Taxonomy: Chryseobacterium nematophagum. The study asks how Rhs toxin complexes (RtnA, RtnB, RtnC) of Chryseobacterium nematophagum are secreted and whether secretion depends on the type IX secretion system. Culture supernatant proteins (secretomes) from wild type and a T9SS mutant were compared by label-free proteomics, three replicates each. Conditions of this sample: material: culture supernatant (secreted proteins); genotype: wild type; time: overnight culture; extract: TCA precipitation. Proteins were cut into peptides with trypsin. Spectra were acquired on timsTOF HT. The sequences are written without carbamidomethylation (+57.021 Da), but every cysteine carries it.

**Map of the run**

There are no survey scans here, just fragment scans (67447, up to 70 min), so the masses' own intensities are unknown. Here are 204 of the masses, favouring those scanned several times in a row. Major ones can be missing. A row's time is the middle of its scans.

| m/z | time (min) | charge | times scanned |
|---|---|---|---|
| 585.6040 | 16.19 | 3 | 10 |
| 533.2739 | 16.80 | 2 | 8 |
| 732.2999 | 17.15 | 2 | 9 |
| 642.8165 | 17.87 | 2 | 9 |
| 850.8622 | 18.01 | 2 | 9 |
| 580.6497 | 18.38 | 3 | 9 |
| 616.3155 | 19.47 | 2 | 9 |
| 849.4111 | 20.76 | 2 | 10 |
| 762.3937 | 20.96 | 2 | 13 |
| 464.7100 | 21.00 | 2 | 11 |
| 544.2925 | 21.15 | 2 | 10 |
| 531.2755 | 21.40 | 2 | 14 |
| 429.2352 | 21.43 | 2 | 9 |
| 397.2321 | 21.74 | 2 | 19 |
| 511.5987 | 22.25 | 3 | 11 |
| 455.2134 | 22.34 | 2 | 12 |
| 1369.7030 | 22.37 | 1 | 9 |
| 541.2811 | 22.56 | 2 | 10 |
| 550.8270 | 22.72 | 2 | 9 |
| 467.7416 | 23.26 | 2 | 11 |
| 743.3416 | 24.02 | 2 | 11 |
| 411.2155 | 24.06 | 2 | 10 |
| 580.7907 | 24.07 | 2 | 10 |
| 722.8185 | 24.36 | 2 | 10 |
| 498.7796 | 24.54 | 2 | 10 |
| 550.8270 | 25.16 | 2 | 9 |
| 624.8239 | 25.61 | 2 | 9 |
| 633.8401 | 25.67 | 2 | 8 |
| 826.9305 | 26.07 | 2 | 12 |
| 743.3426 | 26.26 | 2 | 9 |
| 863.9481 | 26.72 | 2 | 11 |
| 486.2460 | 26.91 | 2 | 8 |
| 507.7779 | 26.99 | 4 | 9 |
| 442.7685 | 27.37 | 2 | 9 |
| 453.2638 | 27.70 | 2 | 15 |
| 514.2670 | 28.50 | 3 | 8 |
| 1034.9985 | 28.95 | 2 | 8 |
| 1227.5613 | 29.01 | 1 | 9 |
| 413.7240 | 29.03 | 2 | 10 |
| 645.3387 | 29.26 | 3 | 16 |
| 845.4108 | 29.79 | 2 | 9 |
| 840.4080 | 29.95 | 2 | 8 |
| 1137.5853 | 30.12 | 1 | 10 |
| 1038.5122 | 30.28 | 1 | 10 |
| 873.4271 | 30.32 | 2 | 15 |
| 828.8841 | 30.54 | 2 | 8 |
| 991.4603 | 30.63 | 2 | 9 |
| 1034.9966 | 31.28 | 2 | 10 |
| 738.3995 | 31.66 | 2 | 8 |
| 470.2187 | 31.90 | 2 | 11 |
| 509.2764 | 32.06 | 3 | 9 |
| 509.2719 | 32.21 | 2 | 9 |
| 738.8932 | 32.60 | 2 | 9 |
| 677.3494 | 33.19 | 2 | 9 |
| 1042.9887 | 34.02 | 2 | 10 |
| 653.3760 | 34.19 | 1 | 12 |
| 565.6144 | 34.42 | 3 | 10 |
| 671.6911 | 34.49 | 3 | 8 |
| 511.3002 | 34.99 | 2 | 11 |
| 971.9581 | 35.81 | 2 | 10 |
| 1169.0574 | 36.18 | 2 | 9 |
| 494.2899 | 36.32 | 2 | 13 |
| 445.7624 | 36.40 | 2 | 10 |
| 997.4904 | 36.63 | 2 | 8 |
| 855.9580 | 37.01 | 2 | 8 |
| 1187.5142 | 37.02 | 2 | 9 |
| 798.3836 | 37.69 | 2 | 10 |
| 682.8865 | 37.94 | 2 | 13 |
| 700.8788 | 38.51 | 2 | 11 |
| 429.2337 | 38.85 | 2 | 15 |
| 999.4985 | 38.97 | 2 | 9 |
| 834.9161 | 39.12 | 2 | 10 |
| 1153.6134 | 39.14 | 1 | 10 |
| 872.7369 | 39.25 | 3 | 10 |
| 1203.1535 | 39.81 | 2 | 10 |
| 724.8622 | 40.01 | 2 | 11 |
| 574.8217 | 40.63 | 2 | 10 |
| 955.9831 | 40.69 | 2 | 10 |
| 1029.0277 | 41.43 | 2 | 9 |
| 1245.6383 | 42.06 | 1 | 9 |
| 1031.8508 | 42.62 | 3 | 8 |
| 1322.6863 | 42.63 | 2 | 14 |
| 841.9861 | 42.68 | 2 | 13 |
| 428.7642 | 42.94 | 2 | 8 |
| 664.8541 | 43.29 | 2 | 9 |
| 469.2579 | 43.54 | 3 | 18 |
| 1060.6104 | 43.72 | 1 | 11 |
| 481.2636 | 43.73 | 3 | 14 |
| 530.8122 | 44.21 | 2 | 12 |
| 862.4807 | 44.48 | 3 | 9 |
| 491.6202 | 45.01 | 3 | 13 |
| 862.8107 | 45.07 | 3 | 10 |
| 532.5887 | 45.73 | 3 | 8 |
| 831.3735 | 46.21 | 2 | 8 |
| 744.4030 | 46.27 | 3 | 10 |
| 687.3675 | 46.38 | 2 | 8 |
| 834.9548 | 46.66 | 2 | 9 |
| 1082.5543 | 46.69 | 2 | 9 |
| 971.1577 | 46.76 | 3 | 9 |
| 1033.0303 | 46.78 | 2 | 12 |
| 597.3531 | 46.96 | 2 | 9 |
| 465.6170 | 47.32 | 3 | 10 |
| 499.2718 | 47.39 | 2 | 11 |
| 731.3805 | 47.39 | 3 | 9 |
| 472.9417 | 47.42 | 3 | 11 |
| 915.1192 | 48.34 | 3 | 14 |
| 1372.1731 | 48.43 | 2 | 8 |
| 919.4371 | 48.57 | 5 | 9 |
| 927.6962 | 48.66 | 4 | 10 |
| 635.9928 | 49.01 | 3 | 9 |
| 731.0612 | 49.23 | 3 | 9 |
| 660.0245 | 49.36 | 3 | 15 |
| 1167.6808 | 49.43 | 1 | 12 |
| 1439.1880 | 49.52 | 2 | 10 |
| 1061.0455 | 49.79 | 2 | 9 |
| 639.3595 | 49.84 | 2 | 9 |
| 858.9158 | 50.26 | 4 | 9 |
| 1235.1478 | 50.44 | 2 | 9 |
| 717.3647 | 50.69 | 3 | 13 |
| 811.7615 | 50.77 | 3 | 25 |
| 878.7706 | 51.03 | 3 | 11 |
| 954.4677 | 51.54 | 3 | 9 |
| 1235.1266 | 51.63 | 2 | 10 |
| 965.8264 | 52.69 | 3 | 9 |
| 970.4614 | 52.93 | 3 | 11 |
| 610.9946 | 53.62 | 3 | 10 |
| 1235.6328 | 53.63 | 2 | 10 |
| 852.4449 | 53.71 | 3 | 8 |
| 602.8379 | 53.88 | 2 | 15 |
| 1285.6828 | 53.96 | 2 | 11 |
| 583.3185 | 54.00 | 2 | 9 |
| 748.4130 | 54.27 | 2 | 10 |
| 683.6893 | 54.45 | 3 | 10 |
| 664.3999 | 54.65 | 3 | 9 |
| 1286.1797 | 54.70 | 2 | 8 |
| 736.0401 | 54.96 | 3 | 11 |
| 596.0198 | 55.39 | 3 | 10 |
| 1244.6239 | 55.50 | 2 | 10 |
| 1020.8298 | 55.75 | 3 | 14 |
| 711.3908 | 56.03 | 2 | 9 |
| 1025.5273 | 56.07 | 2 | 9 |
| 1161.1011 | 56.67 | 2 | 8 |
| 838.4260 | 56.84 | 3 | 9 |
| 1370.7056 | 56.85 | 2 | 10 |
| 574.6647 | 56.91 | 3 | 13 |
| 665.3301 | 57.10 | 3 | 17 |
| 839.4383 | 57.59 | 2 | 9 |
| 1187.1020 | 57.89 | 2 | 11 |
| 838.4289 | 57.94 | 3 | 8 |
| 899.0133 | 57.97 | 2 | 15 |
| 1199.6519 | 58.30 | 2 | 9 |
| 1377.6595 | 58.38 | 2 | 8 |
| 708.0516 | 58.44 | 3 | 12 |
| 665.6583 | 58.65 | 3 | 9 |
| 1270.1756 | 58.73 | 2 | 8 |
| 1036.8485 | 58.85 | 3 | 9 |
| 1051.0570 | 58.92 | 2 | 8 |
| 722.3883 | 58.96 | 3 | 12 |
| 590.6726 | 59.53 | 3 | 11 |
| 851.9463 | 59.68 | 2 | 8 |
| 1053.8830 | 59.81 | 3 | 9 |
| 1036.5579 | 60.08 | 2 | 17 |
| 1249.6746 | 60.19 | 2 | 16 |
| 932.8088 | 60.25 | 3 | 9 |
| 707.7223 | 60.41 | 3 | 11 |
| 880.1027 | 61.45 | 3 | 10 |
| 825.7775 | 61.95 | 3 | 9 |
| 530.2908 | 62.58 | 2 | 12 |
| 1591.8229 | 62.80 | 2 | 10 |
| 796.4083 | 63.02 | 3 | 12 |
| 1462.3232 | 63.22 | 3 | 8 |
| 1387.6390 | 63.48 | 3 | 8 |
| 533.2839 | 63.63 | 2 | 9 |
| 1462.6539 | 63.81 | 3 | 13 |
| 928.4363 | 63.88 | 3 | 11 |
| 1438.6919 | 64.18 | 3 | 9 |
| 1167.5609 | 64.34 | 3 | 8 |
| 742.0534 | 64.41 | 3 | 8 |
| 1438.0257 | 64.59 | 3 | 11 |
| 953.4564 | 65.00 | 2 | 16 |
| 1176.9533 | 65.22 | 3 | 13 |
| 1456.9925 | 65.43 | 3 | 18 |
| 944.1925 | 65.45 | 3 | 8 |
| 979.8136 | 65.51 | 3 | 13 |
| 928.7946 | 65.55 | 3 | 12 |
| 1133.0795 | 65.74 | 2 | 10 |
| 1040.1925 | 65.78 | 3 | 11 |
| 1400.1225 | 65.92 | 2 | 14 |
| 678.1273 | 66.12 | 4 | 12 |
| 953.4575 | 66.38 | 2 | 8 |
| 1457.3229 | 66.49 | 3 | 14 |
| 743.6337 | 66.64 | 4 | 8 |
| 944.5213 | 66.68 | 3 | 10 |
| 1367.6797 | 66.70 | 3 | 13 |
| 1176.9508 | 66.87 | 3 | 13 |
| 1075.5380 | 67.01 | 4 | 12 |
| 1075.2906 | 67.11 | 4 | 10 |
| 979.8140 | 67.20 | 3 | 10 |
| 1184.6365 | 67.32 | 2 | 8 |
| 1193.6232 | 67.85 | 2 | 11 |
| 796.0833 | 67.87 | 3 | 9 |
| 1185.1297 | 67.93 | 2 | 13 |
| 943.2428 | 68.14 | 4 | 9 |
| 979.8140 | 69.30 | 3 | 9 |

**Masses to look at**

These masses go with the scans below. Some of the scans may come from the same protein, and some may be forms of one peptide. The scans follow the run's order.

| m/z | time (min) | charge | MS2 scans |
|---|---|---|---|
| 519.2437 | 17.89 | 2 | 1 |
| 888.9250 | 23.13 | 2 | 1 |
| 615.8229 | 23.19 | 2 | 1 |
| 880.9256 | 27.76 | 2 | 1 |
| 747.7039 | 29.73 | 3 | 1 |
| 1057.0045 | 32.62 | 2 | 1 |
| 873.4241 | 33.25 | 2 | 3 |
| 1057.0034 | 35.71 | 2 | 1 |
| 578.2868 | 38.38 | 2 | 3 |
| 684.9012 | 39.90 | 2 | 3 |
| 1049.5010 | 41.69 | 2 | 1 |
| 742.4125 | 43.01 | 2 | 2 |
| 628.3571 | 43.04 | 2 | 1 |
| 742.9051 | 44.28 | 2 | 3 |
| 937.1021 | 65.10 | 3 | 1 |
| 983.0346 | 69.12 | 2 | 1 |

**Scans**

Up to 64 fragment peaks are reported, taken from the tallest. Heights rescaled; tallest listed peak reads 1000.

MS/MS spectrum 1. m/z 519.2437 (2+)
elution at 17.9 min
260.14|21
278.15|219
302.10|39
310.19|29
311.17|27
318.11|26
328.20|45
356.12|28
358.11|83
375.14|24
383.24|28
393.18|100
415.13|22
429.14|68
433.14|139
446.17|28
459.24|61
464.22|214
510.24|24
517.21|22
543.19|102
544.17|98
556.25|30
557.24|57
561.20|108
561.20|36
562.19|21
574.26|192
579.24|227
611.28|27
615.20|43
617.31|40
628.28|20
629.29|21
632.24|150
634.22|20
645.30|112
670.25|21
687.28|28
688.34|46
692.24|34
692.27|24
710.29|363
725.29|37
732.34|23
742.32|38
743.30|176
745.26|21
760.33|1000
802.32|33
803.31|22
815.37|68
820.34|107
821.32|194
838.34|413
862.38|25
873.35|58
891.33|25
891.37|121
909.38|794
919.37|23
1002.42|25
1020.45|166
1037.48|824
Suggested sequence: KAQMDADMK (confidence 99%)
Source protein: DUF4890 domain-containing protein (D1632_04340, A0A3M7LFU1)
Fragment annotation:
ion	m/z
y2	278.15
y3	393.18
y4	464.22
y5	579.24
y6	710.29
y7	838.34
y8	909.38
b3	328.20
b4	459.24
b5	574.26
b6	645.30
b7	760.33
b8	891.37
y2-H2O	260.14
y6-H2O	692.27
y7-H2O	820.34
y7-NH3	821.32
b3-H2O	310.19
b3-NH3	311.17
b5-H2O	556.25
b5-NH3	557.24
b6-NH3	628.28
b7-H2O	742.32
b7-NH3	743.30
a6	617.31
a7	732.34
p	1037.48
internal DAD	302.10
internal MDA	318.11
internal QMD	375.14
internal MDAD	433.14
internal AQMD	446.17

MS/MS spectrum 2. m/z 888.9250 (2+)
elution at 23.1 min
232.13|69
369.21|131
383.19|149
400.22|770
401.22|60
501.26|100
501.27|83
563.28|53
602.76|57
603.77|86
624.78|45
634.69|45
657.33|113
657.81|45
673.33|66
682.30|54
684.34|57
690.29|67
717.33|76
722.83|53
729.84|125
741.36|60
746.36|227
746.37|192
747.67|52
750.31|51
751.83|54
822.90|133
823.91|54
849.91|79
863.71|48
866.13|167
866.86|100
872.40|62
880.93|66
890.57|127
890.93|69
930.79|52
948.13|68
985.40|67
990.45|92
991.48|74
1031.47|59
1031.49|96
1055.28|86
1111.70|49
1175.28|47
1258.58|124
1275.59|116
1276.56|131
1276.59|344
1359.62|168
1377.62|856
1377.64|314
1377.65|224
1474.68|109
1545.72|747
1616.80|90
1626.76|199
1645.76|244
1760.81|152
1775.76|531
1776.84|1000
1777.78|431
Suggested sequence: RGTVM[Oxidation]NAPM[Oxidation]NTATPAVN (confidence 90%)
Source protein: DUF4890 domain-containing protein (D1632_04340, A0A3M7LFU1)
Fragment annotation:
ion	m/z
y2	232.13
y4	400.22
y5	501.27
y10	1031.47
b7	746.36
b9	990.45
b12	1276.59
b13	1377.62
b14	1474.68
b15	1545.72
b16++	822.90
y4-NH3	383.19
b12-H2O	1258.58
b13-H2O	1359.62
b16-H2O	1626.76
p	1776.84
internal TPAV	369.21

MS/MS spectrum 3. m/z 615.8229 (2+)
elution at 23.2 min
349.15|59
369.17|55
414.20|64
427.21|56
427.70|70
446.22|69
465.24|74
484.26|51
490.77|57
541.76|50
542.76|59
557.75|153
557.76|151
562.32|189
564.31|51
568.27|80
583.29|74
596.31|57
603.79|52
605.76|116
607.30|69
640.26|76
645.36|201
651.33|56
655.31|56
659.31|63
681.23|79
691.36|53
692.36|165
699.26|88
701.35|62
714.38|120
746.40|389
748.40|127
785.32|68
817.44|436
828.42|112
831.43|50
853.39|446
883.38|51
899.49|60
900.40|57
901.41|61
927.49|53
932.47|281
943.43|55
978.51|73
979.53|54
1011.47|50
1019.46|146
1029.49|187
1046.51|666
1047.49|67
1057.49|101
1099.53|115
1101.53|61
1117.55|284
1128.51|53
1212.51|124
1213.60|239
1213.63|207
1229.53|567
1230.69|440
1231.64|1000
Suggested sequence: IANDATNEALAK (confidence 99%)
Source protein: Delta-aminolevulinic acid dehydratase (D1632_06790, A0A3M7LBC5)
Fragment annotation:
ion	m/z
y6	645.36
y7	746.40
y8	817.44
y9	932.47
y10	1046.51
y11	1117.55
b4	414.20
b9	900.40
y10-NH3	1029.49
y11-H2O	1099.53
b6-H2O	568.27
b9-NH3	883.38
p-NH3++	607.30
b9 isotope	901.41

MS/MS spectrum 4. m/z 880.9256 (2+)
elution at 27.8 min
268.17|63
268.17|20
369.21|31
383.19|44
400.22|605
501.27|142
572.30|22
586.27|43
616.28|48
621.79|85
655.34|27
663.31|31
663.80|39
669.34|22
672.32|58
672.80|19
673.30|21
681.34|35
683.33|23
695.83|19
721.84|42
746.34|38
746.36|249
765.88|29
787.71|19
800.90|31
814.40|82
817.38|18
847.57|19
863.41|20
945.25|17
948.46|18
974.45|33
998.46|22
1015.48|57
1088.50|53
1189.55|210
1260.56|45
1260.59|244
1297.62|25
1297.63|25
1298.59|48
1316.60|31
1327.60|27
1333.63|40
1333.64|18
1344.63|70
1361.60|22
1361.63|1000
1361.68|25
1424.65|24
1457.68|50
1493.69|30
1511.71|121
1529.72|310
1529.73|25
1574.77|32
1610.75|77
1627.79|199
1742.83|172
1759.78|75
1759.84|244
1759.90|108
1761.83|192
Compared with scan 2, the neutral mass is about 16.00 Da lighter. Recurring here: that scan's b7, y4 and y5. Moved by the same mass: that scan's b9 to 974.45, b12 to 1260.59, b13 to 1361.63, b15 to 1529.72, y10 to 1015.48.
Suggested sequence: RGTVM[Oxidation]NAPMNTATPAVN (confidence 90%)
Source protein: DUF4890 domain-containing protein (D1632_04340, A0A3M7LFU1)
Fragment annotation:
ion	m/z
y4	400.22
y5	501.27
y6	572.30
y10	1015.48
b7	746.36
b9	974.45
b10	1088.50
b11	1189.55
b12	1260.59
b13	1361.63
b15	1529.72
y4-NH3	383.19
y7-H2O	655.34
y10-NH3	998.46
b11-H2O++	586.27
b12-H2O++	621.79
b13-CH4SO	1297.63
b13-H2O++	672.32
b13-NH3++	672.80
b15-H2O	1511.71
a13	1333.63
internal PAV	268.17
internal PMNTAT	616.28
b13-NH3++ isotope	673.30

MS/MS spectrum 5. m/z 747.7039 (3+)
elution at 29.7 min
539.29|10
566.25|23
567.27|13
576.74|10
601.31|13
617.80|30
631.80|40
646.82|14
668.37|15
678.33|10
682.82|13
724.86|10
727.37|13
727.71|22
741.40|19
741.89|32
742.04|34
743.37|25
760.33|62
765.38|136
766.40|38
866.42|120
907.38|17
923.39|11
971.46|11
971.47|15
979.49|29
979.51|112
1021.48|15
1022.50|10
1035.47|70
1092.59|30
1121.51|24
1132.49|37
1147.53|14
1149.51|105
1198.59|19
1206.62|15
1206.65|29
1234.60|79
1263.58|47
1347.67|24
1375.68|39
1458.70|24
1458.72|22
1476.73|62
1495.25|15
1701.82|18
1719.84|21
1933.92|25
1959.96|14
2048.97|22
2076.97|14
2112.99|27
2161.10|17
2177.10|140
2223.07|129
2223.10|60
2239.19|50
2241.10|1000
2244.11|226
Suggested sequence: KAQMDADM[Oxidation]KNILTPEQYTK (confidence 98%)
Source protein: DUF4890 domain-containing protein (D1632_04340, A0A3M7LFU1)
Fragment annotation:
ion	m/z
y4	539.29
y6	765.38
y7	866.42
y8	979.51
y9	1092.59
y10	1206.65
y12++	741.40
y17++	1021.48
y18	2112.99
b7	760.33
b8	907.38
b9	1035.47
b10	1149.51
b11++	631.80
b12	1375.68
b13	1476.73
b9-CH4SO	971.46
b10-NH3	1132.49
b10-H2O++	566.25
b11-CH4SO	1198.59
b13-H2O	1458.70
b18-H2O	2076.97
a10	1121.51
p	2241.10

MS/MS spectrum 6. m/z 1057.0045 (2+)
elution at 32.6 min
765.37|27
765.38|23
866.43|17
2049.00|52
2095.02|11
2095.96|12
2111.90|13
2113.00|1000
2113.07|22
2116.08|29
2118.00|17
Suggested sequence: AQMDADM[Oxidation]KNILTPEQYTK (confidence 30%); alternatively AQM[Oxidation]DADMKNILTPEQYTK (confidence 30%)
The peaks do not settle the modification site.
Source protein: DUF4890 domain-containing protein (D1632_04340, A0A3M7LFU1), if the peptide is right
Fragment annotation, taking the likeliest candidate:
ion	m/z
y6	765.38
y7	866.43
p	2113.00

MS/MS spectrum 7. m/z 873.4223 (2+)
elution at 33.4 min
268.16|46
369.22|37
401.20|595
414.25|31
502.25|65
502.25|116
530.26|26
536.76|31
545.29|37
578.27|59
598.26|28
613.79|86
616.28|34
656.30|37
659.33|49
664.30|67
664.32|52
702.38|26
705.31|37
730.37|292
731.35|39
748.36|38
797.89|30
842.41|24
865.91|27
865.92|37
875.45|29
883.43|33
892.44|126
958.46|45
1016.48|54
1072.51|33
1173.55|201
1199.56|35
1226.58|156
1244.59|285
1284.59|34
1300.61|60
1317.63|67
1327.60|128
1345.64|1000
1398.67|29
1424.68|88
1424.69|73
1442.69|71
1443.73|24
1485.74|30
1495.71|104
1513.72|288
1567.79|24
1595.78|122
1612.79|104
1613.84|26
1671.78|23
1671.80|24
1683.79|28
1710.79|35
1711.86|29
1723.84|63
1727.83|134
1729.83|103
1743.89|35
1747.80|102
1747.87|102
Suggested sequence: RGTVMNAPMNTATPAVN[Deamidated] (confidence 99%)
Source protein: DUF4890 domain-containing protein (D1632_04340, A0A3M7LFU1)
Fragment annotation:
ion	m/z
y4	401.20
y5	502.25
y10	1016.48
b4	414.25
b5	545.29
b6	659.33
b7	730.37
b9	958.46
b10	1072.51
b10++	536.76
b11	1173.55
b12	1244.59
b13	1345.64
b14	1442.69
b15	1513.72
b16	1612.79
b11-H2O++	578.27
b12-H2O	1226.58
b12-H2O++	613.79
b13-H2O++	664.32
b14-H2O	1424.68
b15-H2O	1495.71
b15-H2O++	748.36
b16-NH3	1595.78
b16-H2O++	797.89
a7	702.38
a15	1485.74
internal PAV	268.16
internal TPAV	369.22
internal PMNTAT	616.28

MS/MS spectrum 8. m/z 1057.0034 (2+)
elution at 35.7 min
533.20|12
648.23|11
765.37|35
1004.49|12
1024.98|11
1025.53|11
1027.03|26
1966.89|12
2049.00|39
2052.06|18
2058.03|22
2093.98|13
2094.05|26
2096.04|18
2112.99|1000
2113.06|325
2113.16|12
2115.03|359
Suggested sequence: AQM[Oxidation]DADMKNILTPEQYTK (confidence 60%)
Source protein: DUF4890 domain-containing protein (D1632_04340, A0A3M7LFU1), if the peptide is right
Fragment annotation:
ion	m/z
y6	765.37
b5	533.20
b6	648.23
b17	1966.89
p	2112.99

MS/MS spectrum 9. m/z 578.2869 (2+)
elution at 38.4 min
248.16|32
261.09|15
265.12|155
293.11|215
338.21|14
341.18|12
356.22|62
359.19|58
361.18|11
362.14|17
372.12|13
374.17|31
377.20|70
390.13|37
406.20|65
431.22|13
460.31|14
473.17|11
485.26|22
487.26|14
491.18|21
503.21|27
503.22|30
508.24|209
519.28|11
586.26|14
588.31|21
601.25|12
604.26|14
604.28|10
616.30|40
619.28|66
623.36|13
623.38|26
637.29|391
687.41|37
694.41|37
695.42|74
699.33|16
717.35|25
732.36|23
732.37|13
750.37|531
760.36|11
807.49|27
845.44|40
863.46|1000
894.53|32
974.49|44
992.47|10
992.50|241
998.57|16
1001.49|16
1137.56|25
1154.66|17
Suggested sequence: unidentified

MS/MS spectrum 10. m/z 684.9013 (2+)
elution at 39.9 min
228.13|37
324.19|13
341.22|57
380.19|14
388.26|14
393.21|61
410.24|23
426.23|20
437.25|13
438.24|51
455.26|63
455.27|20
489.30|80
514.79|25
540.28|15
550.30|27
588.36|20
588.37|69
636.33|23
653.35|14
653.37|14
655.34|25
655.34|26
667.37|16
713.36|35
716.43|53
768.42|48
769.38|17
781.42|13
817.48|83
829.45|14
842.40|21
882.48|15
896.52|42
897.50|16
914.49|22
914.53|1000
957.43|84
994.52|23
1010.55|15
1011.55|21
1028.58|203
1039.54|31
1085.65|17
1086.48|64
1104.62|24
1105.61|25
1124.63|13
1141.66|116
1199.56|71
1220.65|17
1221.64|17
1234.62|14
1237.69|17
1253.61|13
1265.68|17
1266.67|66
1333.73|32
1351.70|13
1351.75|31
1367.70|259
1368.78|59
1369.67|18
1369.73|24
Suggested sequence: LNLNPTQVTQIK (confidence 99%)
Source protein: DUF4890 domain-containing protein (D1632_04340, A0A3M7LFU1)
Fragment annotation:
ion	m/z
y3	388.26
y4	489.30
y5	588.37
y6	716.43
y7	817.48
y8	914.53
y9	1028.58
y9++	514.79
y10	1141.66
b2	228.13
b3	341.22
b4	455.26
b6	653.37
b7	781.42
y8-H2O	896.52
y8-NH3	897.50
y9-H2O	1010.55
y9-NH3	1011.55
y10-NH3	1124.63
y11-H2O	1237.69
b3-NH3	324.19
b4-H2O	437.25
b4-NH3	438.24
b6-NH3	636.33
p	1368.78
internal LNPT	426.23
internal PTQVTQ	655.34

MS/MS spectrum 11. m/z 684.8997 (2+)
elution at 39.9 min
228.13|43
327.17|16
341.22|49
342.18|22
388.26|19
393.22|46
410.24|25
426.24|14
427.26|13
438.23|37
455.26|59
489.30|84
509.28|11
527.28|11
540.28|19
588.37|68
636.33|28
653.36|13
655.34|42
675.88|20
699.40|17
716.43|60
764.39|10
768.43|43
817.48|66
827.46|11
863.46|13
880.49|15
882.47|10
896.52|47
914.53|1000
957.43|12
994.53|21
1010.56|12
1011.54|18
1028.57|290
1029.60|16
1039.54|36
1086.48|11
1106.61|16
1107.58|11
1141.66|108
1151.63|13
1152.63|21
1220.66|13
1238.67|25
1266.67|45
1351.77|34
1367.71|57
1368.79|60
Same precursor as scan 10 and at about the same time. Recurring here: scan 10's y3, y4, y5, y6, y7, y8, y9 and y10.
Suggested sequence: LNLNPTQVTQIK (confidence 99%)
Source protein: DUF4890 domain-containing protein (D1632_04340, A0A3M7LFU1)
Fragment annotation:
ion	m/z
y3	388.26
y4	489.30
y5	588.37
y6	716.43
y7	817.48
y8	914.53
y9	1028.57
y10	1141.66
b2	228.13
b3	341.22
b4	455.26
b6	653.36
b8	880.49
y6-NH3	699.40
y8-H2O	896.52
y9-H2O	1010.56
y9-NH3	1011.54
y11-NH3	1238.67
b4-NH3	438.23
b6-NH3	636.33
b7-NH3	764.39
b8-NH3	863.46
a4	427.26
p-H2O++	675.88
p	1368.79
internal PTQ	327.17
internal NLN	342.18
internal LNPT	426.24
internal PTQVT	527.28
internal PTQVTQ	655.34

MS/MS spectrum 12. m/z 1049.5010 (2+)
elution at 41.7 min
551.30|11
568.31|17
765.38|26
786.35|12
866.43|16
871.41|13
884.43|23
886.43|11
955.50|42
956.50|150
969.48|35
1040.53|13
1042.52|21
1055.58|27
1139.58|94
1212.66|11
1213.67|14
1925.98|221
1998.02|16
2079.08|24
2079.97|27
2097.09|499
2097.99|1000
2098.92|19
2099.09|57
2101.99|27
Suggested sequence: AQMDADMKN[Deamidated]ILTPEQYTK (confidence 30%); alternatively AQ[Deamidated]MDADMKNILTPEQYTK (confidence 5%)
The peaks do not settle the modification site.
Source protein: DUF4890 domain-containing protein (D1632_04340, A0A3M7LFU1), if the peptide is right
Fragment annotation, taking the likeliest candidate:
ion	m/z
y6	765.38
y7	866.43
y15++	884.43
p	2097.99

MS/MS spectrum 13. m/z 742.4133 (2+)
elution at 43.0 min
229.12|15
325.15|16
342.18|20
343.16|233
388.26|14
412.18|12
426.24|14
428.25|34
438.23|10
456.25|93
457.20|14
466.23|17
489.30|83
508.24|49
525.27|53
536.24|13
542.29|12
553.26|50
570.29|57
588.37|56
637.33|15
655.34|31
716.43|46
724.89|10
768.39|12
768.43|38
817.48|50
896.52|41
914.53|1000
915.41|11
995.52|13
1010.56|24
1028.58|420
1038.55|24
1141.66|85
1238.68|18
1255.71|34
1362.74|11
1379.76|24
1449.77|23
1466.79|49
Compared with scan 10, the neutral mass is about 115.02 Da heavier. Recurring here: that scan's y3, y4, y5, y6, y7, y8, y9 and y10. Shifted by that mass: that scan's b2 to 343.16 (b3 here), b3 to 456.25 (b4 here), b4 to 570.29 (b5 here), b6 to 768.39 (b7 here).
Suggested sequence: DLNLNPTQVTQIK (confidence 99%)
Source protein: DUF4890 domain-containing protein (D1632_04340, A0A3M7LFU1)
Fragment annotation:
ion	m/z
y3	388.26
y4	489.30
y5	588.37
y6	716.43
y7	817.48
y8	914.53
y9	1028.58
y10	1141.66
y11	1255.71
b2	229.12
b3	343.16
b4	456.25
b5	570.29
b7	768.39
b9	995.52
y8-H2O	896.52
y9-H2O	1010.56
y11-NH3	1238.68
b3-H2O	325.15
b4-H2O	438.23
b5-NH3	553.26
a4	428.25
a5	542.29
internal NLN	342.18
internal LNPT	426.24
internal PTQVTQ	655.34

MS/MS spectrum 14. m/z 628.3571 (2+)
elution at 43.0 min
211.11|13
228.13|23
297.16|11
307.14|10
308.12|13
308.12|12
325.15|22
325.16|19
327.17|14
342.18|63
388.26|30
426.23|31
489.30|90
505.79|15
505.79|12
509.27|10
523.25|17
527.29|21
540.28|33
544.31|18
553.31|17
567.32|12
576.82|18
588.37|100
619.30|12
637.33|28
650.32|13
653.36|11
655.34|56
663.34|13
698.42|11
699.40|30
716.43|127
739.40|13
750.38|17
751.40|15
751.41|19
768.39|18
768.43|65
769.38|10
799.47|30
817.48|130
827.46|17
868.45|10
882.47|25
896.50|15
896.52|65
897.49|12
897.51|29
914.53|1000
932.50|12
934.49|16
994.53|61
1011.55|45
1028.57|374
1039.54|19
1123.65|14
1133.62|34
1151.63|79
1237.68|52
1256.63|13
Against scan 11, the neutral mass is about 113.09 Da lighter. Recurring here: scan 11's y3, y4, y5, y6, y7, y8 and y9. Moved by the same mass: scan 11's b3 to 228.13 (b2 here), b4 to 342.18 (b3 here), b6 to 540.28 (b5 here).
Suggested sequence: NLNPTQVTQIK (confidence 99%)
Source protein: DUF4890 domain-containing protein (D1632_04340, A0A3M7LFU1)
Fragment annotation:
ion	m/z
y3	388.26
y4	489.30
y5	588.37
y6	716.43
y7	817.48
y8	914.53
y9	1028.57
b2	228.13
b3	342.18
b5	540.28
b8	868.45
y6-H2O	698.42
y6-NH3	699.40
y7-H2O	799.47
y8-H2O	896.52
y8-NH3	897.51
y9-NH3	1011.55
y9-H2O++	505.79
y10-H2O	1123.65
b2-NH3	211.11
b3-NH3	325.15
b5-NH3	523.25
b6-H2O	650.32
b7-NH3	750.38
internal PTQ	327.17
internal LNPT	426.23
internal PTQVT	527.29
internal PTQVTQ	655.34

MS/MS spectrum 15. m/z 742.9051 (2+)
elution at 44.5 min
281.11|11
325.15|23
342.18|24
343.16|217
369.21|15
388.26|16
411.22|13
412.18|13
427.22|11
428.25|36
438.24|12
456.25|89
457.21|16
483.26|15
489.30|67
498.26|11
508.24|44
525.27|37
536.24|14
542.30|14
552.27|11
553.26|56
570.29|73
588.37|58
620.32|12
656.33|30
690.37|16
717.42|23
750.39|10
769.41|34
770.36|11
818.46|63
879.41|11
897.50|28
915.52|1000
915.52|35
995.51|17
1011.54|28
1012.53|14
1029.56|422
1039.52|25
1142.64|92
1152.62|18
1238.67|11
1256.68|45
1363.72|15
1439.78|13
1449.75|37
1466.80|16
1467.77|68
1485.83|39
Relative to scan 13, this peptide measures about 0.98 Da heavier. Recurring here: scan 13's b3, b4, b5, y3, y4 and y5. Moved by the same mass: that scan's y6 to 717.42, y7 to 818.46, y8 to 915.52, y9 to 1029.56, y10 to 1142.64.
Suggested sequence: DLNLNPTQ[Deamidated]VTQIK (confidence 99%)
Source protein: DUF4890 domain-containing protein (D1632_04340, A0A3M7LFU1)
Fragment annotation:
ion	m/z
y3	388.26
y4	489.30
y5	588.37
y6	717.42
y7	818.46
y8	915.52
y9	1029.56
y10	1142.64
y11	1256.68
b3	343.16
b4	456.25
b5	570.29
y8-H2O	897.50
y9-H2O	1011.54
y9-NH3	1012.53
y11-H2O	1238.67
b3-H2O	325.15
b4-H2O	438.24
b5-H2O	552.27
b5-NH3	553.26
a4	428.25
a5	542.30
internal NLN	342.18

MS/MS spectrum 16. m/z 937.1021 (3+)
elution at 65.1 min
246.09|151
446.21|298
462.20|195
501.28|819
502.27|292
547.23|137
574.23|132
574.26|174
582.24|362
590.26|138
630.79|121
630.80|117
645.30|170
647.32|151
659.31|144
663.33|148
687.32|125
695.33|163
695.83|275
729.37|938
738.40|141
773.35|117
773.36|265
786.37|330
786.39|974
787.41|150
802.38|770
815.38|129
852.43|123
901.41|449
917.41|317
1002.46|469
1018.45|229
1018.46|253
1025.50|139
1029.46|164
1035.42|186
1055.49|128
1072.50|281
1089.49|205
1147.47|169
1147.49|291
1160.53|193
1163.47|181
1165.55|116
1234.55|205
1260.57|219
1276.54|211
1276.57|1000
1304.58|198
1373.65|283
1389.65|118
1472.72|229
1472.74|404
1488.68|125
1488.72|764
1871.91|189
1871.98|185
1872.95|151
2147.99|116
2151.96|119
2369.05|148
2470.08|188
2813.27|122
Suggested sequence: no peptide assigned

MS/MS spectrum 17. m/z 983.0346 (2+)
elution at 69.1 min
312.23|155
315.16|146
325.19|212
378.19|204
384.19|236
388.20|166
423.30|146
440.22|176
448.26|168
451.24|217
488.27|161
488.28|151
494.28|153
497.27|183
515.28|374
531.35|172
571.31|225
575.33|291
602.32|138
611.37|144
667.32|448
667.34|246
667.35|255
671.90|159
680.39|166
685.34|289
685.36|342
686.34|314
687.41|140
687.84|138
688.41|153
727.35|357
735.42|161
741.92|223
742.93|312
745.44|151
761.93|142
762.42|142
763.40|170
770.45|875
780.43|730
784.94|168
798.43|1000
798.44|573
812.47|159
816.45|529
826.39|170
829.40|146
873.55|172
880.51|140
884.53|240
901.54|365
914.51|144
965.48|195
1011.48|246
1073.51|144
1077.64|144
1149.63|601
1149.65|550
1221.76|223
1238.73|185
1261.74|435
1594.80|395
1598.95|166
Suggested sequence: NISSISTIPIVITYTITE (confidence 90%)
Source protein: DUF4402 domain-containing protein (D1632_18090, A0A3M7L9S3)
Fragment annotation:
ion	m/z
y6	727.35
y10	1149.65
b3	315.16
b5	515.28
b6	602.32
b8	816.45
b12	1238.73
b4-H2O	384.19
b5-H2O	497.27
b7-H2O	685.34
b7-NH3	686.34
b8-H2O	798.44
internal IPIV	423.30
internal PIVITY	687.41

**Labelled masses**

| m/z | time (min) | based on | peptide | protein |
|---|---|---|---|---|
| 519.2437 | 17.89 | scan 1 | KAQMDADMK | DUF4890 domain-containing protein (A0A3M7LFU1) |
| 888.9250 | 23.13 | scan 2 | RGTVM[Oxidation]NAPM[Oxidation]NTATPAVN | DUF4890 domain-containing protein (A0A3M7LFU1) |
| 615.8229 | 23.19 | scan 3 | IANDATNEALAK | Delta-aminolevulinic acid dehydratase (A0A3M7LBC5) |
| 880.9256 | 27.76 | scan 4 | RGTVM[Oxidation]NAPMNTATPAVN | DUF4890 domain-containing protein (A0A3M7LFU1) |
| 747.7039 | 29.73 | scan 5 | KAQMDADM[Oxidation]KNILTPEQYTK | DUF4890 domain-containing protein (A0A3M7LFU1) |
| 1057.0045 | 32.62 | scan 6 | AQMDADM[Oxidation]KNILTPEQYTK (only a guess) | DUF4890 domain-containing protein (A0A3M7LFU1), if the peptide is right |
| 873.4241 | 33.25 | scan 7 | RGTVMNAPMNTATPAVN[Deamidated] | DUF4890 domain-containing protein (A0A3M7LFU1) |
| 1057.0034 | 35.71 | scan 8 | AQM[Oxidation]DADMKNILTPEQYTK (uncertain) | DUF4890 domain-containing protein (A0A3M7LFU1), if the peptide is right |
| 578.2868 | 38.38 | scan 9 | unassigned | - |
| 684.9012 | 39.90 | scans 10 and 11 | LNLNPTQVTQIK | DUF4890 domain-containing protein (A0A3M7LFU1) |
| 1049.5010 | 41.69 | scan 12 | AQMDADMKN[Deamidated]ILTPEQYTK (only a guess) | DUF4890 domain-containing protein (A0A3M7LFU1), if the peptide is right |
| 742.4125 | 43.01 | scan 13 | DLNLNPTQVTQIK | DUF4890 domain-containing protein (A0A3M7LFU1) |
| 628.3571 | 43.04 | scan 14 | NLNPTQVTQIK | DUF4890 domain-containing protein (A0A3M7LFU1) |
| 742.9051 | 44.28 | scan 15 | DLNLNPTQ[Deamidated]VTQIK | DUF4890 domain-containing protein (A0A3M7LFU1) |
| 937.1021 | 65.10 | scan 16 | unassigned | - |
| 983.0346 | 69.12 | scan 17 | NISSISTIPIVITYTITE | DUF4402 domain-containing protein (A0A3M7L9S3) |

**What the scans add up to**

- Scans 1, 2, 4, 5, 7, 10, 11, 13, 14 and 15: 6 peptides of DUF4890 domain-containing protein (D1632_04340, A0A3M7LFU1). These scans cover residues 52-64, 96-114 and 135-151 of its 151 residues. Scans 6, 8 and 12 may belong here too.